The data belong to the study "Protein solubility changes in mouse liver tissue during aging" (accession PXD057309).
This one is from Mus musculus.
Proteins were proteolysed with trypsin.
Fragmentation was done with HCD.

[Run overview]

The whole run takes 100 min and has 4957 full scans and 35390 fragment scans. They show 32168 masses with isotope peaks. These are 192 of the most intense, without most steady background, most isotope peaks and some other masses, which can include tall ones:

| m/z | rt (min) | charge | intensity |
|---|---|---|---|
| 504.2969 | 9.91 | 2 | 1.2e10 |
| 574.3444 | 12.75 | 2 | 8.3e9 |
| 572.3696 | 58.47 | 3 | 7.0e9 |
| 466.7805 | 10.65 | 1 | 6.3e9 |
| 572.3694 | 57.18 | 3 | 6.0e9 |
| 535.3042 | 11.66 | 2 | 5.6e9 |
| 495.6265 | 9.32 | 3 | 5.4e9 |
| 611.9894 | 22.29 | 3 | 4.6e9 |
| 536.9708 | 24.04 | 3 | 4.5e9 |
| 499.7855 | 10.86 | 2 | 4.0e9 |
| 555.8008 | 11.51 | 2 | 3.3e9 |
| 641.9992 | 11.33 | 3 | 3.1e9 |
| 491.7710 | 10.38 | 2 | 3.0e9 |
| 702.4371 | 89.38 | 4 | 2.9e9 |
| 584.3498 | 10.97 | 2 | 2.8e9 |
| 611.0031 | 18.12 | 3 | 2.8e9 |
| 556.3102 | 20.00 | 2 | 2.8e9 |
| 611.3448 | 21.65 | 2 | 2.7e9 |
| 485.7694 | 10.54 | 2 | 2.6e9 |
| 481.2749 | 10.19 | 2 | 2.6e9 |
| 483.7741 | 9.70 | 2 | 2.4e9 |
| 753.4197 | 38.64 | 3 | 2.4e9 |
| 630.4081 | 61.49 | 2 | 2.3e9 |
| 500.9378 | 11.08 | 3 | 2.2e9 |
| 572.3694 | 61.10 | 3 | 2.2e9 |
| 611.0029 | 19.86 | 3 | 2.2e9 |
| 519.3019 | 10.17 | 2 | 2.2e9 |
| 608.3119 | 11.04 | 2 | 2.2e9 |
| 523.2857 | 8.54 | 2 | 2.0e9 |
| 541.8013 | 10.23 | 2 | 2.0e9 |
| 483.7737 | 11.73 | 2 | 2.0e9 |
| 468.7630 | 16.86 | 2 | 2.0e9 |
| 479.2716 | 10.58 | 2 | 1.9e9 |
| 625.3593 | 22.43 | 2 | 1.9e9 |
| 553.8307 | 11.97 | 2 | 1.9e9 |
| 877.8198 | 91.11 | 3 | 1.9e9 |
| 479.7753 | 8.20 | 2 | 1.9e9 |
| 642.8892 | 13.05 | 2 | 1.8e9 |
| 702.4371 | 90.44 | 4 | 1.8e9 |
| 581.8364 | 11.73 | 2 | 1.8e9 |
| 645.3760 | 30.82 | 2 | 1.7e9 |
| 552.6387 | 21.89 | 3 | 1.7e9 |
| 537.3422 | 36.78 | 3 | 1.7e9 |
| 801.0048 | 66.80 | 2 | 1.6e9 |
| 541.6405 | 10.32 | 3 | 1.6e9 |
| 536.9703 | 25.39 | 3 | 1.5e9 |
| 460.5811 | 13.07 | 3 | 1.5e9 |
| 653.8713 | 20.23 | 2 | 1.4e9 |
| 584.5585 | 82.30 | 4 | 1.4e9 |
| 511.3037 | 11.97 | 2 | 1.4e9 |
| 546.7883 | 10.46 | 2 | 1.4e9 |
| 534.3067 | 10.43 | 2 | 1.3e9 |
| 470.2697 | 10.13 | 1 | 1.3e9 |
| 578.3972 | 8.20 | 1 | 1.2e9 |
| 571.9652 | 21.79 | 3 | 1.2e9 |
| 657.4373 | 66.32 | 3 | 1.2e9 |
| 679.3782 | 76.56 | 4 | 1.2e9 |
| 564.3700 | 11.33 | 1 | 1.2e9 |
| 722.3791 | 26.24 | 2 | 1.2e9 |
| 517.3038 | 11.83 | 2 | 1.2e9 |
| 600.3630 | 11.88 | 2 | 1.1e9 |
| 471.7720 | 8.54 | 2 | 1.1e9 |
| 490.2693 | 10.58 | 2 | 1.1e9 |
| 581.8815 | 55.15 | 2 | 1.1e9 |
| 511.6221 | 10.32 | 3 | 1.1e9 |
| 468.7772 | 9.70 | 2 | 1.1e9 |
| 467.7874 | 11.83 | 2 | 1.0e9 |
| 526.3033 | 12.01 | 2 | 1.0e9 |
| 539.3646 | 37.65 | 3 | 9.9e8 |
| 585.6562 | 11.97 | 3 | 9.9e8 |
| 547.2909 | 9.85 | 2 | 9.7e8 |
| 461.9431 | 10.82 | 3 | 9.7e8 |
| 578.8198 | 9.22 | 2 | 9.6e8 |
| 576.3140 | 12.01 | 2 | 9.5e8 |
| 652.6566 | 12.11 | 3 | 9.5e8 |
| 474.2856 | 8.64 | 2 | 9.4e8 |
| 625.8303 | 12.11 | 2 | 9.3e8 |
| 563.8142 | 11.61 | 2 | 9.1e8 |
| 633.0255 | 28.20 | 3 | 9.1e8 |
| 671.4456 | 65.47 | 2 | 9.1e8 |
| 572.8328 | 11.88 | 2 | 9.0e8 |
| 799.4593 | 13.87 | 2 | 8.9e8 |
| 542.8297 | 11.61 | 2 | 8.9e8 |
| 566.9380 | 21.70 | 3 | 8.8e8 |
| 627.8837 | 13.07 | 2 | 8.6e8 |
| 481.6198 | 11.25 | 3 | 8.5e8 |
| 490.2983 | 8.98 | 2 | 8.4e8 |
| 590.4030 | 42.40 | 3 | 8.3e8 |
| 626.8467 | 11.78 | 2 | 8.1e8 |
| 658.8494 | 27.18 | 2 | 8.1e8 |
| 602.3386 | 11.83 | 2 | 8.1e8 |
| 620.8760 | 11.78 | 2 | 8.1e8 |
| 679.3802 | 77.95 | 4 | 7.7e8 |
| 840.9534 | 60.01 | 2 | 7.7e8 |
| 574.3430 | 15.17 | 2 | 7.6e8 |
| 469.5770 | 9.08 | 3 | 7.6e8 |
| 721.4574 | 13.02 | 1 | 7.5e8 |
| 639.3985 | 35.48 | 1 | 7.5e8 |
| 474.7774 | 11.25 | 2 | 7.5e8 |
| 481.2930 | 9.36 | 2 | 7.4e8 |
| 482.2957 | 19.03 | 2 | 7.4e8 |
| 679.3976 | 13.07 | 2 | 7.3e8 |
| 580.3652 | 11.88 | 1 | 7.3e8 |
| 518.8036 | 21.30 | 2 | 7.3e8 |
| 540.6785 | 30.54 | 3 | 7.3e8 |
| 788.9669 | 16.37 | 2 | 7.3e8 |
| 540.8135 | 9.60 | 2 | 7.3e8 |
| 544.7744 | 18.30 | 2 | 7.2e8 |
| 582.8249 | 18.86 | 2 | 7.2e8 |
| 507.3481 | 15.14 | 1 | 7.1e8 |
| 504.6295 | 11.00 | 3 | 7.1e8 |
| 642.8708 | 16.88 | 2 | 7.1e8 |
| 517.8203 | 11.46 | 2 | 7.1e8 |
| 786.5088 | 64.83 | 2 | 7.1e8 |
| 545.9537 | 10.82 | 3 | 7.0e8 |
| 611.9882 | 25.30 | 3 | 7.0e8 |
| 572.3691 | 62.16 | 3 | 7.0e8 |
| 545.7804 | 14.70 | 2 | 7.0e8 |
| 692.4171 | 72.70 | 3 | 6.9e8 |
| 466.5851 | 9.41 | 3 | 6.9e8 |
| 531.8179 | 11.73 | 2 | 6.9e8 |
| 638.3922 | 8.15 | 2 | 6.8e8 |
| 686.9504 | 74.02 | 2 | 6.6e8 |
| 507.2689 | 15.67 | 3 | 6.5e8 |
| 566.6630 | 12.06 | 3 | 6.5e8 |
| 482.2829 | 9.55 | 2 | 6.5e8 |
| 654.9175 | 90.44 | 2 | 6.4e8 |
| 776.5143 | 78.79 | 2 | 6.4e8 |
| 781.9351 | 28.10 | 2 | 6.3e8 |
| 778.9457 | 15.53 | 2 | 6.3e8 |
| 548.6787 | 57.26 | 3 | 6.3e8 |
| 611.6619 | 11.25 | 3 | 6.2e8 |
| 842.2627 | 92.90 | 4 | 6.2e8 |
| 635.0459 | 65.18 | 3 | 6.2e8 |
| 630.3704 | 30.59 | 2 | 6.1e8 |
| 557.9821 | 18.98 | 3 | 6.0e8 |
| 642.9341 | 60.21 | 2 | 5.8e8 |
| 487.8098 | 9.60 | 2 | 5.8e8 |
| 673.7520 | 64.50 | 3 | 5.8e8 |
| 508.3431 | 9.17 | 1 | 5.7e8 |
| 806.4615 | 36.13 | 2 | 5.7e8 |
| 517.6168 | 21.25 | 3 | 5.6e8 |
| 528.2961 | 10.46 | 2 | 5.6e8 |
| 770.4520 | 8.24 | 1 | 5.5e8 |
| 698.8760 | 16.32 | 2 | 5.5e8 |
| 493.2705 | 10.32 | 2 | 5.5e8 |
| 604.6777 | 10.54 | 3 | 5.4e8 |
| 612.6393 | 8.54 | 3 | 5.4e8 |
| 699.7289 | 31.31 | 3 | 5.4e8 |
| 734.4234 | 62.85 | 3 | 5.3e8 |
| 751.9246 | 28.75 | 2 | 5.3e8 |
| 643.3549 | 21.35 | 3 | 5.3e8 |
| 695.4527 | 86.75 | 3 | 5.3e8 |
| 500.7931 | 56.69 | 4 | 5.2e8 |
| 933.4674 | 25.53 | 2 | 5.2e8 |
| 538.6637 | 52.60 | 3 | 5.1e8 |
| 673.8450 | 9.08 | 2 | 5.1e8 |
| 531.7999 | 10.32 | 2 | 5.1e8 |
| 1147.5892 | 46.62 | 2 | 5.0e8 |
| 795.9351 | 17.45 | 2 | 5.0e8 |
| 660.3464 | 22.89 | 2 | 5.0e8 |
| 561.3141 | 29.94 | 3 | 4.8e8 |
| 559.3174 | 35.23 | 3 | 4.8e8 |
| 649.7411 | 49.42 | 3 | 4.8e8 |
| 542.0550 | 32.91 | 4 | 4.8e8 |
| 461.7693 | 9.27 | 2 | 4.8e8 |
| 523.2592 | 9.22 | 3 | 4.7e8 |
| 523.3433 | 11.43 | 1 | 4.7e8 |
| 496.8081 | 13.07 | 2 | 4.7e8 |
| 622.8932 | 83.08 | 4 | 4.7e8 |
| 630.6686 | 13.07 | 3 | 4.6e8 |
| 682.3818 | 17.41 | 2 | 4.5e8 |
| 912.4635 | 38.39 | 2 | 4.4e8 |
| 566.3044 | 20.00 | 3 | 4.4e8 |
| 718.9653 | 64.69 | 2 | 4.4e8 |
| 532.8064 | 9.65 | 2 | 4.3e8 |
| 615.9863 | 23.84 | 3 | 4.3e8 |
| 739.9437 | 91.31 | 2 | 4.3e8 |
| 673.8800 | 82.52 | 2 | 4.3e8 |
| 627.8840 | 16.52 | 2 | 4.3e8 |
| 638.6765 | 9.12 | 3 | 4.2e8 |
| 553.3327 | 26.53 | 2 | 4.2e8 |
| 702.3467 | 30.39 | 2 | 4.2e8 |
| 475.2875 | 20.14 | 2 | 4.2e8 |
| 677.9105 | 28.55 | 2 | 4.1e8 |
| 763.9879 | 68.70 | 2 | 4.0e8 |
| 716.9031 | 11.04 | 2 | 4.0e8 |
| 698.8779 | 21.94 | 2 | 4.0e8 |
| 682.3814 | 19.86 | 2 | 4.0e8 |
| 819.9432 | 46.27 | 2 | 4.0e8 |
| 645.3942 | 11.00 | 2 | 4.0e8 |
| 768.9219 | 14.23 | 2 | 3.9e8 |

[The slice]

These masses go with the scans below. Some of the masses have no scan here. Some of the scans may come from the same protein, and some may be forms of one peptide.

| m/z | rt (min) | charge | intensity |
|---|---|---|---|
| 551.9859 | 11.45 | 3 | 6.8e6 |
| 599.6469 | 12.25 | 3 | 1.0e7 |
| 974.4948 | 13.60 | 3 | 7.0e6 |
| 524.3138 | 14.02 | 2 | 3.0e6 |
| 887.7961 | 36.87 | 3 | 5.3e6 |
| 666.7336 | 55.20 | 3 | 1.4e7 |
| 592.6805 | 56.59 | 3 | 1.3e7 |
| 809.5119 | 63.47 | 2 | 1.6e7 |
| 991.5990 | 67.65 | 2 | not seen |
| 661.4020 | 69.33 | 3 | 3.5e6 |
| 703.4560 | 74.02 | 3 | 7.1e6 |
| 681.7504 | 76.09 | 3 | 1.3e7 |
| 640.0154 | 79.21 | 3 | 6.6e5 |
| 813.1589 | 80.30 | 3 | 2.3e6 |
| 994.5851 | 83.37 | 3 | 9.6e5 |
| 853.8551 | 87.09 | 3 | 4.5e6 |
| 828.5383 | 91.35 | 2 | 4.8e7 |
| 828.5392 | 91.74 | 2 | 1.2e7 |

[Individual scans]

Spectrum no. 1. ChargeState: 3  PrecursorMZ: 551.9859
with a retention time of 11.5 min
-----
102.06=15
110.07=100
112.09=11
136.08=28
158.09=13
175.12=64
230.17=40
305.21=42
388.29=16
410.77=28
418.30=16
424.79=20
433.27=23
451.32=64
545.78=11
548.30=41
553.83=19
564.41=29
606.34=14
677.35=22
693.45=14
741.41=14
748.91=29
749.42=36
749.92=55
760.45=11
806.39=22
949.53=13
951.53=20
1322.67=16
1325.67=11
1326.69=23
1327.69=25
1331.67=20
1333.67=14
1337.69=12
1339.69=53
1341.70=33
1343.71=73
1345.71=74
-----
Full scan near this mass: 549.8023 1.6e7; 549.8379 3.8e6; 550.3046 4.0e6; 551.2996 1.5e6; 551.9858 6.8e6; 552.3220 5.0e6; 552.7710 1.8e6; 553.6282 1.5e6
Best match: [TMTpro]-QDEEQRLK[TMTpro]
Certainty: very high
Other possibilities: n/a
From: Calreticulin (Calr, P14211)
Peaks accounted for:
ion	m/z
y1	451.32
y2	564.41
y4^2+	424.79
y6^2+	553.83
b1	433.27
b2	548.30
b3	677.35
b4	806.39
b6^2+	545.78
immonium E	102.06
immonium R-17	112.09
cleaved tag	305.21

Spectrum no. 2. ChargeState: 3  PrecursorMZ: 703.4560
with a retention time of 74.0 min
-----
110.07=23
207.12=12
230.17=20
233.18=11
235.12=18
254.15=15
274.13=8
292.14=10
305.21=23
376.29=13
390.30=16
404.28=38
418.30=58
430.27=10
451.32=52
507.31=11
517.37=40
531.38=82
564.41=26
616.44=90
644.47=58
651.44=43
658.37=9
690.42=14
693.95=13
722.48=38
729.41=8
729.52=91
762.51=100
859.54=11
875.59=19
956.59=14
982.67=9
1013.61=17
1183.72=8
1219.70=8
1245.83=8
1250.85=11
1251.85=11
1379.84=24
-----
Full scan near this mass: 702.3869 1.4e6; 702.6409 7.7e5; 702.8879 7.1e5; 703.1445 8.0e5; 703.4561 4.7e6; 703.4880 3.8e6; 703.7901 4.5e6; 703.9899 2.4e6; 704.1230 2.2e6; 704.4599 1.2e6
Best match: [TMTpro]-VIVIPVGIGPHASLK[TMTpro]
Certainty: very high
Other possibilities: n/a
From: von Willebrand factor (Vwf, Q8CIZ8)
Peaks accounted for:
ion	m/z
y1	451.32
y2	564.41
y3	651.44
y4	722.48
y5	859.54
y5^2+	430.27
y6	956.59
y7	1013.61
y7^2+	507.31
y9	1183.72
y11	1379.84
y11^2+	690.42
b1	404.28
b2	517.37
b3	616.44
b4	729.52
b7	982.67
b11^2+	693.95
a1	376.29
internal PH-28	207.12
internal PH	235.12
internal PVG	254.15
internal GPH	292.14
immonium H	110.07
cleaved tag	305.21

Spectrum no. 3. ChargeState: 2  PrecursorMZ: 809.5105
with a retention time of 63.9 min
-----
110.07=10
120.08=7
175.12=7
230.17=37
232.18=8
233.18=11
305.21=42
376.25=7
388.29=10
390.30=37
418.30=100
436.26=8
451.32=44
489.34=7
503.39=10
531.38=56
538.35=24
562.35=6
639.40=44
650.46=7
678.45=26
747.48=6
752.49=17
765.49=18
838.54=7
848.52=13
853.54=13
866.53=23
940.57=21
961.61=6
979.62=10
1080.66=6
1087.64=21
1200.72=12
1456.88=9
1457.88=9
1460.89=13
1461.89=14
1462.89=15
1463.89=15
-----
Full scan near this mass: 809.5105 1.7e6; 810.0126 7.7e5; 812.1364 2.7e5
Best match: [TMTpro]-LIFSTITSK[TMTpro]
Certainty: very high
Other possibilities: n/a
From: 26S proteasome regulatory subunit 6B (Psmc4, P54775)
Peaks accounted for:
ion	m/z
y1	451.32
y2	538.35
y3	639.40
y4	752.49
y5	853.54
y6	940.57
y7	1087.64
y8	1200.72
b1	418.30
b2	531.38
b3	678.45
b4	765.49
b5	866.53
b6	979.62
b7	1080.66
b4-18	747.48
b5-18	848.52
b6-18	961.61
a1	390.30
a2	503.39
a3	650.46
a5	838.54
immonium F	120.08
cleaved tag	305.21

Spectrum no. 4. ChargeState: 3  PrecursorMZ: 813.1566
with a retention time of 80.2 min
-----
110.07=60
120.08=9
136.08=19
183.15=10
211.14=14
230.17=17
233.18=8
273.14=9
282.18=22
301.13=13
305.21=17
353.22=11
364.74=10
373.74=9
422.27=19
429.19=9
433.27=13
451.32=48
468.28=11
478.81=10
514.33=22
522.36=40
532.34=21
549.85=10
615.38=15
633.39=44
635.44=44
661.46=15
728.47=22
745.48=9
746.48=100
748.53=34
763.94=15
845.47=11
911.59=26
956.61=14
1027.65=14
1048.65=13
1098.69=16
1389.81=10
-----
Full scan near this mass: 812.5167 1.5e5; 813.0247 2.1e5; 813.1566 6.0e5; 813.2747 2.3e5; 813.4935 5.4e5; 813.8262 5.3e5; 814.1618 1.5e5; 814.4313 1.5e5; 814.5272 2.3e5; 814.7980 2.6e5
Best match: [TMTpro]-GAVTLPLAAYQHYILAK[TMTpro]
Certainty: very high
Other possibilities: n/a
From: Cytochrome c oxidase assembly protein COX18, mitochondrial (Cox18, Q8VC74)
Peaks accounted for:
ion	m/z
y1	451.32
y2	522.36
y3	635.44
y4	748.53
y5	911.59
y6	1048.65
b2	433.27
b3	532.34
b4	633.39
b5	746.48
b7	956.61
b8	1027.65
b9	1098.69
b11	1389.81
b12^2+	763.94
b13^2+	845.47
b3-18	514.33
b4-18	615.38
b5-18	728.47
internal LP-28	183.15
internal LP	211.14
internal HY-28	273.14
internal PLA	282.18
internal HY	301.13
internal PLAA	353.22
internal YQH	429.19
immonium H	110.07
immonium Y	136.08
cleaved tag	305.21

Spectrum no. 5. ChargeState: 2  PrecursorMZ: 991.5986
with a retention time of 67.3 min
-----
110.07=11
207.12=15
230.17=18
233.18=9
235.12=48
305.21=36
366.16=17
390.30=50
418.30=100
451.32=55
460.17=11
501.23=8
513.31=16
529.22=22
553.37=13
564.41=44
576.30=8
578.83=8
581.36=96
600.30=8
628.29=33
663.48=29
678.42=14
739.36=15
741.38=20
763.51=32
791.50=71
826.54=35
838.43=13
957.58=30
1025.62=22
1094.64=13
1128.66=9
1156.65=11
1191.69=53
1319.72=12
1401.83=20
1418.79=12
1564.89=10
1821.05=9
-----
Best match: [TMTpro]-IYPLPHMYVIK[TMTpro]
Certainty: very high
Other possibilities: n/a
From: Succinate dehydrogenase [ubiquinone] iron-sulfur subunit, mitochondrial (Sdhb, Q9CQA3)
Peaks accounted for:
ion	m/z
y1	451.32
y2	564.41
y3	663.48
y4	826.54
y5	957.58
y6	1094.64
y7	1191.69
y9	1401.83
y10	1564.89
b1	418.30
b2	581.36
b3	678.42
b4	791.50
b6	1025.62
b6^2+	513.31
b7	1156.65
b7^2+	578.83
b8	1319.72
b9	1418.79
a1	390.30
a2	553.37
a4	763.51
a7	1128.66
internal PH-28	207.12
internal PH	235.12
internal PHM	366.16
internal PHMY	529.22
internal PLPHM	576.30
internal PHMYV	628.29
internal PLPHMY	739.36
internal PHMYVI	741.38
immonium H	110.07
cleaved tag	305.21

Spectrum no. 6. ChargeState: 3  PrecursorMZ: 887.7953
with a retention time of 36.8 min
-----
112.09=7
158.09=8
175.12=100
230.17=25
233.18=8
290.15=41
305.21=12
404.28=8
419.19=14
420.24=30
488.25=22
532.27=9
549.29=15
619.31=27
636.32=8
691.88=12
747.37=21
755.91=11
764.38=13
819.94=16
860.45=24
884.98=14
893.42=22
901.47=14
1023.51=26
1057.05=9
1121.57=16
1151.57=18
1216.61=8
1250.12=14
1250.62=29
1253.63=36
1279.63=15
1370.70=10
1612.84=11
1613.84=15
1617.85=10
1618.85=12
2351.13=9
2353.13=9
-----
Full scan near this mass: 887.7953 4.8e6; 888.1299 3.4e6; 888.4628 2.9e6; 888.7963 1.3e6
Best match: [TMTpro]-DESQEGK[TMTpro]QQYLQSIEDR
Certainty: very high
Other possibilities: n/a
From: Succinate dehydrogenase [ubiquinone] iron-sulfur subunit, mitochondrial (Sdhb, Q9CQA3)
Peaks accounted for:
ion	m/z
y1	175.12
y2	290.15
y3	419.19
y4	532.27
y5	619.31
y6	747.37
y7	860.45
y8	1023.51
y9	1151.57
y10	1279.63
y12^2+	884.98
y15^2+	1057.05
y16^2+	1121.57
b1	420.24
b2	549.29
b3	636.32
b4	764.38
b5	893.42
b7^2+	691.88
b8^2+	755.91
b9^2+	819.94
b10^2+	901.47
y1-17	158.09
immonium R-17	112.09
cleaved tag	305.21

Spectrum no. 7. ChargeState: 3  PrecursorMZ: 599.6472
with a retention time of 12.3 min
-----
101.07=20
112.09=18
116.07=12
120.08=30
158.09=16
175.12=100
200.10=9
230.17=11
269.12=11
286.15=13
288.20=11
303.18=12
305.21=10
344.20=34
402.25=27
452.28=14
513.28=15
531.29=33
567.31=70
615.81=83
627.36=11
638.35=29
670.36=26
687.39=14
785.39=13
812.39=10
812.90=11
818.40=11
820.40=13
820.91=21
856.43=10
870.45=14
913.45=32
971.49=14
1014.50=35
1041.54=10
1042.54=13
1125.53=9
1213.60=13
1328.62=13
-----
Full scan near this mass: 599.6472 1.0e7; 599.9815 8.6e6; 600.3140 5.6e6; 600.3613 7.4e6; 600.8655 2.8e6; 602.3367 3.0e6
Best match: [TMTpro]-FDAQTGADREVQR
Certainty: very high
Other possibilities: n/a
From: 26S proteasome regulatory subunit 6B (Psmc4, P54775)
Peaks accounted for:
ion	m/z
y1	175.12
y2	303.18
y3	402.25
y4	531.29
y5	687.39
y5^2+	344.20
y11^2+	615.81
b1	452.28
b2	567.31
b3	638.35
y1-17	158.09
y2-17	286.15
y4-18	513.28
y5-17	670.36
y6-17	785.39
y7-17	856.43
y8-17	913.45
y9-17	1014.50
y11-17	1213.60
y12-17	1328.62
internal AQ	200.10
immonium Q	101.07
immonium R-17	112.09
immonium F	120.08
cleaved tag	305.21

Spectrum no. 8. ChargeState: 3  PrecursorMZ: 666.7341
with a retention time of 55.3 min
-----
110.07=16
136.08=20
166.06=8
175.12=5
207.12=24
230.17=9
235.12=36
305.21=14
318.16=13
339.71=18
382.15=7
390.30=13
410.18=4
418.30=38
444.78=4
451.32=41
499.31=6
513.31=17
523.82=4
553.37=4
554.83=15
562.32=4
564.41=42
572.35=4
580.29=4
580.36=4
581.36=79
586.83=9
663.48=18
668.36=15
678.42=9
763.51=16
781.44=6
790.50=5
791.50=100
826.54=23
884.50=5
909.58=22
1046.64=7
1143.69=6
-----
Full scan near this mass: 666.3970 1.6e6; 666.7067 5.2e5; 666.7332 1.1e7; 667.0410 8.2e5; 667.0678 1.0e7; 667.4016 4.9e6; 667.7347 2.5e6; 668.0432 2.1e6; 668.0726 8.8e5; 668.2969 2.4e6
Compared with scan 5, this peptide measures about 16.00 Da heavier. The peaks in common include that scan's b2, b3, b4, b6^2+, y1, y2, y3 and y4. Moved by the same mass, divided by the ion's charge: that scan's b7^2+ to 586.83.
Best match: [TMTpro]-IYPLPHM[Oxidation]YVIK[TMTpro]
Certainty: very high
Other possibilities: n/a
From: Succinate dehydrogenase [ubiquinone] iron-sulfur subunit, mitochondrial (Sdhb, Q9CQA3)
Peaks accounted for:
ion	m/z
y1	451.32
y2	564.41
y3	663.48
y4	826.54
b1	418.30
b2	581.36
b3	678.42
b4	791.50
b6^2+	513.31
b7^2+	586.83
b8^2+	668.36
y5-64	909.58
y6-64	1046.64
y7-64	1143.69
a1	390.30
a2	553.37
a4	763.51
internal PH-28	207.12
internal PH	235.12
internal PHM[Oxidation]	382.15
internal M[Oxidation]YV	410.18
immonium H	110.07
immonium Y	136.08
cleaved tag	305.21

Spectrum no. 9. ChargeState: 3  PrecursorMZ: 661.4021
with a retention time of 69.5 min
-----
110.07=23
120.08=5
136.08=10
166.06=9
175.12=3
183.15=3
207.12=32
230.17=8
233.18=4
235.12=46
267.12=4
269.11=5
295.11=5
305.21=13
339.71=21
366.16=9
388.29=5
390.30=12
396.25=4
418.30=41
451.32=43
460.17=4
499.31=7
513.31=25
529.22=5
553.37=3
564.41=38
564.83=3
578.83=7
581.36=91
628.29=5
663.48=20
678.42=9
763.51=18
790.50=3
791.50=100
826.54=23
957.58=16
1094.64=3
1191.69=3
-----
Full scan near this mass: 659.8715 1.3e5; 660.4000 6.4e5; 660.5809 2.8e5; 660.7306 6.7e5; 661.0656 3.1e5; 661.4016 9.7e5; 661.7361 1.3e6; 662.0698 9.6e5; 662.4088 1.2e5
Same neutral mass as scan 5, at another charge, but 2 min later. Shared peaks include scan 5's b7^2+, y1, y2, y3, y4, y5, y6 and y7.
Best match: [TMTpro]-IYPLPHMYVIK[TMTpro]
Certainty: very high
Other possibilities: n/a
From: Succinate dehydrogenase [ubiquinone] iron-sulfur subunit, mitochondrial (Sdhb, Q9CQA3)
Peaks accounted for:
ion	m/z
y1	451.32
y2	564.41
y3	663.48
y4	826.54
y5	957.58
y6	1094.64
y7	1191.69
b1	418.30
b2	581.36
b3	678.42
b4	791.50
b6^2+	513.31
b7^2+	578.83
a1	390.30
a2	553.37
a4	763.51
internal PH-28	207.12
internal PH	235.12
internal MY-28	267.12
internal HM	269.11
internal MY	295.11
internal PHM	366.16
internal PHMY	529.22
internal PHMYV	628.29
immonium H	110.07
immonium Y	136.08
cleaved tag	305.21

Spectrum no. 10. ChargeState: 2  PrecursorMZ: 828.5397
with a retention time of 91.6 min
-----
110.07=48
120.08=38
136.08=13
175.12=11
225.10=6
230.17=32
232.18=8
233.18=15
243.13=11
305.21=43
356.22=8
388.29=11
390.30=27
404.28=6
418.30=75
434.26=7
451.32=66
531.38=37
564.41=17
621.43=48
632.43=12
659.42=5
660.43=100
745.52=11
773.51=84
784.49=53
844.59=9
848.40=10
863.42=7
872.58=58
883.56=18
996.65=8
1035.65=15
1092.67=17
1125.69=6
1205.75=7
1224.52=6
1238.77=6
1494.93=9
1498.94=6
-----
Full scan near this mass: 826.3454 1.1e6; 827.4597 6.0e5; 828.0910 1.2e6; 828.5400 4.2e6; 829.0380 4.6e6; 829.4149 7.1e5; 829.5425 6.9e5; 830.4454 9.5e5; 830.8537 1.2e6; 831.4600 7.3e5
Best match: [TMTpro]-LLELVYGIK[TMTpro]
Certainty: very high
Other possibilities: n/a
From: Immunity-related GTPase family M protein 1 (Irgm1, Q60766)
Peaks accounted for:
ion	m/z
y1	451.32
y2	564.41
y3	621.43
y4	784.49
y5	883.56
y6	996.65
y7	1125.69
y8	1238.77
b1	418.30
b2	531.38
b3	660.43
b4	773.51
b5	872.58
b6	1035.65
b7	1092.67
b8	1205.75
a1	390.30
a3	632.43
a4	745.52
a5	844.59
internal LE	243.13
internal LEL	356.22
immonium Y	136.08
cleaved tag	305.21

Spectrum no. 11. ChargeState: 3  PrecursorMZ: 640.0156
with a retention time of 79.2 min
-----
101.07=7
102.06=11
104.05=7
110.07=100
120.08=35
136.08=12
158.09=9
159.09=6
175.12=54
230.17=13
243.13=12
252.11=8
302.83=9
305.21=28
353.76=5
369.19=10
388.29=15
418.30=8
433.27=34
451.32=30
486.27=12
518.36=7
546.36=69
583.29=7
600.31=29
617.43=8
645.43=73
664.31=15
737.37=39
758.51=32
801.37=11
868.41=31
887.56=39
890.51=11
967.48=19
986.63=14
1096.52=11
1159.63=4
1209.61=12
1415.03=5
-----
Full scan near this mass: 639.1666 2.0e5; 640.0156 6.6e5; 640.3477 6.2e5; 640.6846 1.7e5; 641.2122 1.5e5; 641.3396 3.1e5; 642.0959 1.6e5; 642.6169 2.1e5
Best match: [TMTpro]-QLVLEVMHNLM[Oxidation]DR
Certainty: very high
Other possibilities: n/a
From: Protein EFR3 homolog A (Efr3a, Q8BG67)
Peaks accounted for:
ion	m/z
y1	175.12
y5	664.31
y6	801.37
b1	433.27
b2	546.36
b3	645.43
b4	758.51
b5	887.56
b6	986.63
y1-17	158.09
y4-64	486.27
y5-64	600.31
y6-64	737.37
y7-64	868.41
y8-64	967.48
y9-64	1096.52
y10-64	1209.61
a2	518.36
a3	617.43
internal LE	243.13
internal HN	252.11
immonium Q	101.07
immonium E	102.06
immonium M	104.05
immonium H	110.07
cleaved tag	305.21

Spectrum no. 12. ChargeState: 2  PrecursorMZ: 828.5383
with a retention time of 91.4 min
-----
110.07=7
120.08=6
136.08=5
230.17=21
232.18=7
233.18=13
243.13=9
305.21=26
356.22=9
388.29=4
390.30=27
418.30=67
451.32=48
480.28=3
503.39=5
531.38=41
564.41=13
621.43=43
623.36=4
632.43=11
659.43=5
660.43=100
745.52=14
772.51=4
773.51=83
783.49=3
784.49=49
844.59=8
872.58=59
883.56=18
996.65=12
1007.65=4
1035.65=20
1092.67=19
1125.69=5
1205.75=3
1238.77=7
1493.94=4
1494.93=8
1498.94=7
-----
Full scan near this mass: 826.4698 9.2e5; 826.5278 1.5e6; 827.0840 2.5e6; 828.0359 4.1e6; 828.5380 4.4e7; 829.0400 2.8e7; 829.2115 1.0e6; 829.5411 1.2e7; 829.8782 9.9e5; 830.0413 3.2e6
The same precursor as scan 10 and at about the same time. Shared peaks include that scan's y1, y2, y3, y4, y5, y6, y7 and y8.
Best match: [TMTpro]-LLELVYGIK[TMTpro]
Certainty: very high
Other possibilities: n/a
From: Immunity-related GTPase family M protein 1 (Irgm1, Q60766)
Peaks accounted for:
ion	m/z
y1	451.32
y2	564.41
y3	621.43
y4	784.49
y5	883.56
y6	996.65
y7	1125.69
y8	1238.77
b1	418.30
b2	531.38
b3	660.43
b4	773.51
b5	872.58
b6	1035.65
b7	1092.67
b8	1205.75
a1	390.30
a2	503.39
a3	632.43
a4	745.52
a5	844.59
a6	1007.65
internal LE	243.13
internal LEL	356.22
immonium Y	136.08
cleaved tag	305.21

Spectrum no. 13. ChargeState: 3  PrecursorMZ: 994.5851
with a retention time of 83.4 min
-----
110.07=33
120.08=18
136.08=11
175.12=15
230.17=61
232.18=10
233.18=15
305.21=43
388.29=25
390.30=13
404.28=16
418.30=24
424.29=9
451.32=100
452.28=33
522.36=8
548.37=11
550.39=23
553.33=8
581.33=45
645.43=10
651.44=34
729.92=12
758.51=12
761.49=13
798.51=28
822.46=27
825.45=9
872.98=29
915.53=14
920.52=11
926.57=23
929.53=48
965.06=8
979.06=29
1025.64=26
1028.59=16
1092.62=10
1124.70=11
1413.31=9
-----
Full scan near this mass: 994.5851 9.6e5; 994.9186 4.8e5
Best match: [TMTpro]-FEPFSNK[TMTpro]GQTLVVQFTVK[TMTpro]
Certainty: very high
Other possibilities: n/a
From: Calreticulin (Calr, P14211)
Peaks accounted for:
ion	m/z
y1	451.32
y2	550.39
y3	651.44
y4	798.51
y5	926.57
y6	1025.64
y7	1124.70
b1	452.28
b2	581.33
b4	825.45
b7^2+	729.92
b9^2+	822.46
b10^2+	872.98
b11^2+	929.53
b12^2+	979.06
b13^2+	1028.59
b14^2+	1092.62
b11-18^2+	920.52
a1	424.29
a2	553.33
immonium F	120.08
cleaved tag	305.21

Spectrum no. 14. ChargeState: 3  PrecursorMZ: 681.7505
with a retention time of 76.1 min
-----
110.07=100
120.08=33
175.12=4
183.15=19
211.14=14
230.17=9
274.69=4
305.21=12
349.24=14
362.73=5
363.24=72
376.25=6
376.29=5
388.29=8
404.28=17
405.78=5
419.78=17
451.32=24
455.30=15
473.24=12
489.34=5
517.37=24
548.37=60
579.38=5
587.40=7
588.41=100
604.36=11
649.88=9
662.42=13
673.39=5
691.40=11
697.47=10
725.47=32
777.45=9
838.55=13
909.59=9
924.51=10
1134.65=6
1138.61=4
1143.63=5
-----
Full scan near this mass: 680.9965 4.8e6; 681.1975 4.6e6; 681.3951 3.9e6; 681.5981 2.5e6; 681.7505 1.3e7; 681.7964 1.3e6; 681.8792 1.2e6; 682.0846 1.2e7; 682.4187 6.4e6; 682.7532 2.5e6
Best match: [TMTpro]-VLAHLAPLFDNPK[TMTpro]
Certainty: very high
Other possibilities: n/a
From: Integrator complex subunit 3 (Ints3, Q7TPD0)
Peaks accounted for:
ion	m/z
y1	451.32
y2	548.37
y2^2+	274.69
y3	662.42
y4	777.45
y5	924.51
y7	1134.65
b1	404.28
b2	517.37
b3	588.41
b4	725.47
b4^2+	363.24
b5	838.55
b5^2+	419.78
b6	909.59
b6^2+	455.30
a1	376.29
a4	697.47
internal PL-28	183.15
internal PL	211.14
internal PLFD	473.24
immonium H	110.07
immonium F	120.08
cleaved tag	305.21

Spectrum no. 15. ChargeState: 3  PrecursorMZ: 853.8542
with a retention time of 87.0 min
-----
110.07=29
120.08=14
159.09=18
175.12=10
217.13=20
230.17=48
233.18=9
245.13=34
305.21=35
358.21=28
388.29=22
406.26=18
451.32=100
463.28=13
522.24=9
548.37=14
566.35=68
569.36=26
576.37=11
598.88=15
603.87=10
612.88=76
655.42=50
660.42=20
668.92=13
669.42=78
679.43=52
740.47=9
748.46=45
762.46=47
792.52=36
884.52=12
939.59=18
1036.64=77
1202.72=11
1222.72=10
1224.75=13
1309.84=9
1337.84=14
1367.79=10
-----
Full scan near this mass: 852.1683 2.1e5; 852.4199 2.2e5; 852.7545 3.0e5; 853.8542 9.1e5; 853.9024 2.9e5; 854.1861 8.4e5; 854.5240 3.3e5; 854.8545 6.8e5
Best match: [TMTpro]-TGIK[TMTpro]ESLWPFLIDK[TMTpro]
Certainty: very high
Other possibilities: n/a
From: Methionine adenosyltransferase 2 subunit beta (Mat2b, Q99LB6)
Peaks accounted for:
ion	m/z
y1	451.32
y2	566.35
y3	679.43
y4	792.52
y5	939.59
y6	1036.64
y7	1222.72
b1	406.26
b2	463.28
b3	576.37
b5^2+	569.36
b6	1224.75
b6^2+	612.88
b7	1337.84
b7^2+	669.42
b8^2+	762.46
b10^2+	884.52
b6-18^2+	603.87
b7-18^2+	660.42
a3	548.37
a7	1309.84
internal PF-28	217.13
internal PF	245.13
internal PFL	358.21
immonium F	120.08
immonium W	159.09
cleaved tag	305.21

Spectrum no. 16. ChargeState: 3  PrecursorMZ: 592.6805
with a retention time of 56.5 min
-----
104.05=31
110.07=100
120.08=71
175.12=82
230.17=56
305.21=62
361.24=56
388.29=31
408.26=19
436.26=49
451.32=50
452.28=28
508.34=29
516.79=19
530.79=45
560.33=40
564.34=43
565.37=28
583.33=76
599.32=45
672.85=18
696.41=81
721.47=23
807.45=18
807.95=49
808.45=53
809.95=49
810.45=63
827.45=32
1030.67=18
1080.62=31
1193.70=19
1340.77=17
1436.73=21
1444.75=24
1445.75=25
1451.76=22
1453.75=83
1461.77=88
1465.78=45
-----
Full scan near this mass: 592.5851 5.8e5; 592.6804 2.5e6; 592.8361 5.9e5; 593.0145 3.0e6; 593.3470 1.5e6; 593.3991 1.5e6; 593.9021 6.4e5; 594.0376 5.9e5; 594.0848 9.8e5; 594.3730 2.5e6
Best match: [TMTpro]-MFLMLDNK[TMTpro]R
Certainty: very high
Other possibilities: n/a
From: Signal transducer and activator of transcription 1 (Stat1, P42225)
Peaks accounted for:
ion	m/z
y1	175.12
y3	721.47
y3^2+	361.24
y6	1080.62
y7	1193.70
y8	1340.77
b1	436.26
b2	583.33
b3	696.41
b4	827.45
a1	408.26
immonium M	104.05
immonium F	120.08
cleaved tag	305.21

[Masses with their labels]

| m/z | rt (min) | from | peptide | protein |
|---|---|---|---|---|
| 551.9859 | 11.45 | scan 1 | [TMTpro]-QDEEQRLK[TMTpro] | Calr |
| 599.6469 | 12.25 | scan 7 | [TMTpro]-FDAQTGADREVQR | Psmc4 |
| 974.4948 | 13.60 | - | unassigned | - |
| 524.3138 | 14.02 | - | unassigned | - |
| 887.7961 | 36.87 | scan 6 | [TMTpro]-DESQEGK[TMTpro]QQYLQSIEDR | Sdhb |
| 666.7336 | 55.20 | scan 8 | [TMTpro]-IYPLPHM[Oxidation]YVIK[TMTpro] | Sdhb |
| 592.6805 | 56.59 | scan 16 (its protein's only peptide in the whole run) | [TMTpro]-MFLMLDNK[TMTpro]R | Stat1 (rests on one peptide) |
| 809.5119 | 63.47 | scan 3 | [TMTpro]-LIFSTITSK[TMTpro] | Psmc4 |
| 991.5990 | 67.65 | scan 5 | [TMTpro]-IYPLPHMYVIK[TMTpro] | Sdhb |
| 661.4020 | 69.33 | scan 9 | [TMTpro]-IYPLPHMYVIK[TMTpro] | Sdhb |
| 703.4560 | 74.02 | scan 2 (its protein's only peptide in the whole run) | [TMTpro]-VIVIPVGIGPHASLK[TMTpro] | Vwf (rests on one peptide) |
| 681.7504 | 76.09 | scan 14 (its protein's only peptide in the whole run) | [TMTpro]-VLAHLAPLFDNPK[TMTpro] | Ints3 (rests on one peptide) |
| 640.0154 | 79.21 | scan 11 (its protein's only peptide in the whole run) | [TMTpro]-QLVLEVMHNLM[Oxidation]DR | Efr3a (rests on one peptide) |
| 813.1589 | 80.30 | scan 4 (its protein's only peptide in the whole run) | [TMTpro]-GAVTLPLAAYQHYILAK[TMTpro] | Cox18 (rests on one peptide) |
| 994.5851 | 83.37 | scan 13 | [TMTpro]-FEPFSNK[TMTpro]GQTLVVQFTVK[TMTpro] | Calr |
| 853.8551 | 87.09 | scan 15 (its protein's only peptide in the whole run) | [TMTpro]-TGIK[TMTpro]ESLWPFLIDK[TMTpro] | Mat2b (rests on one peptide) |
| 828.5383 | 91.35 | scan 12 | [TMTpro]-LLELVYGIK[TMTpro] | Irgm1 |
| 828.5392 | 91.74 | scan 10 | [TMTpro]-LLELVYGIK[TMTpro] | Irgm1 |

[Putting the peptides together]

- Scans 1 and 13: 2 peptides of Calreticulin (Calr, P14211). These scans cover residues 81-98 and 361-368 of its 416 residues.
- Scans 3 and 7: 2 peptides of 26S proteasome regulatory subunit 6B (Psmc4, P54775). These scans cover residues 275-287 and 343-351 of its 418 residues.
- Scans 5, 6, 8 and 9: 2 peptides of Succinate dehydrogenase [ubiquinone] iron-sulfur subunit, mitochondrial (Sdhb, Q9CQA3). These scans cover residues 129-139 and 163-179 of its 282 residues.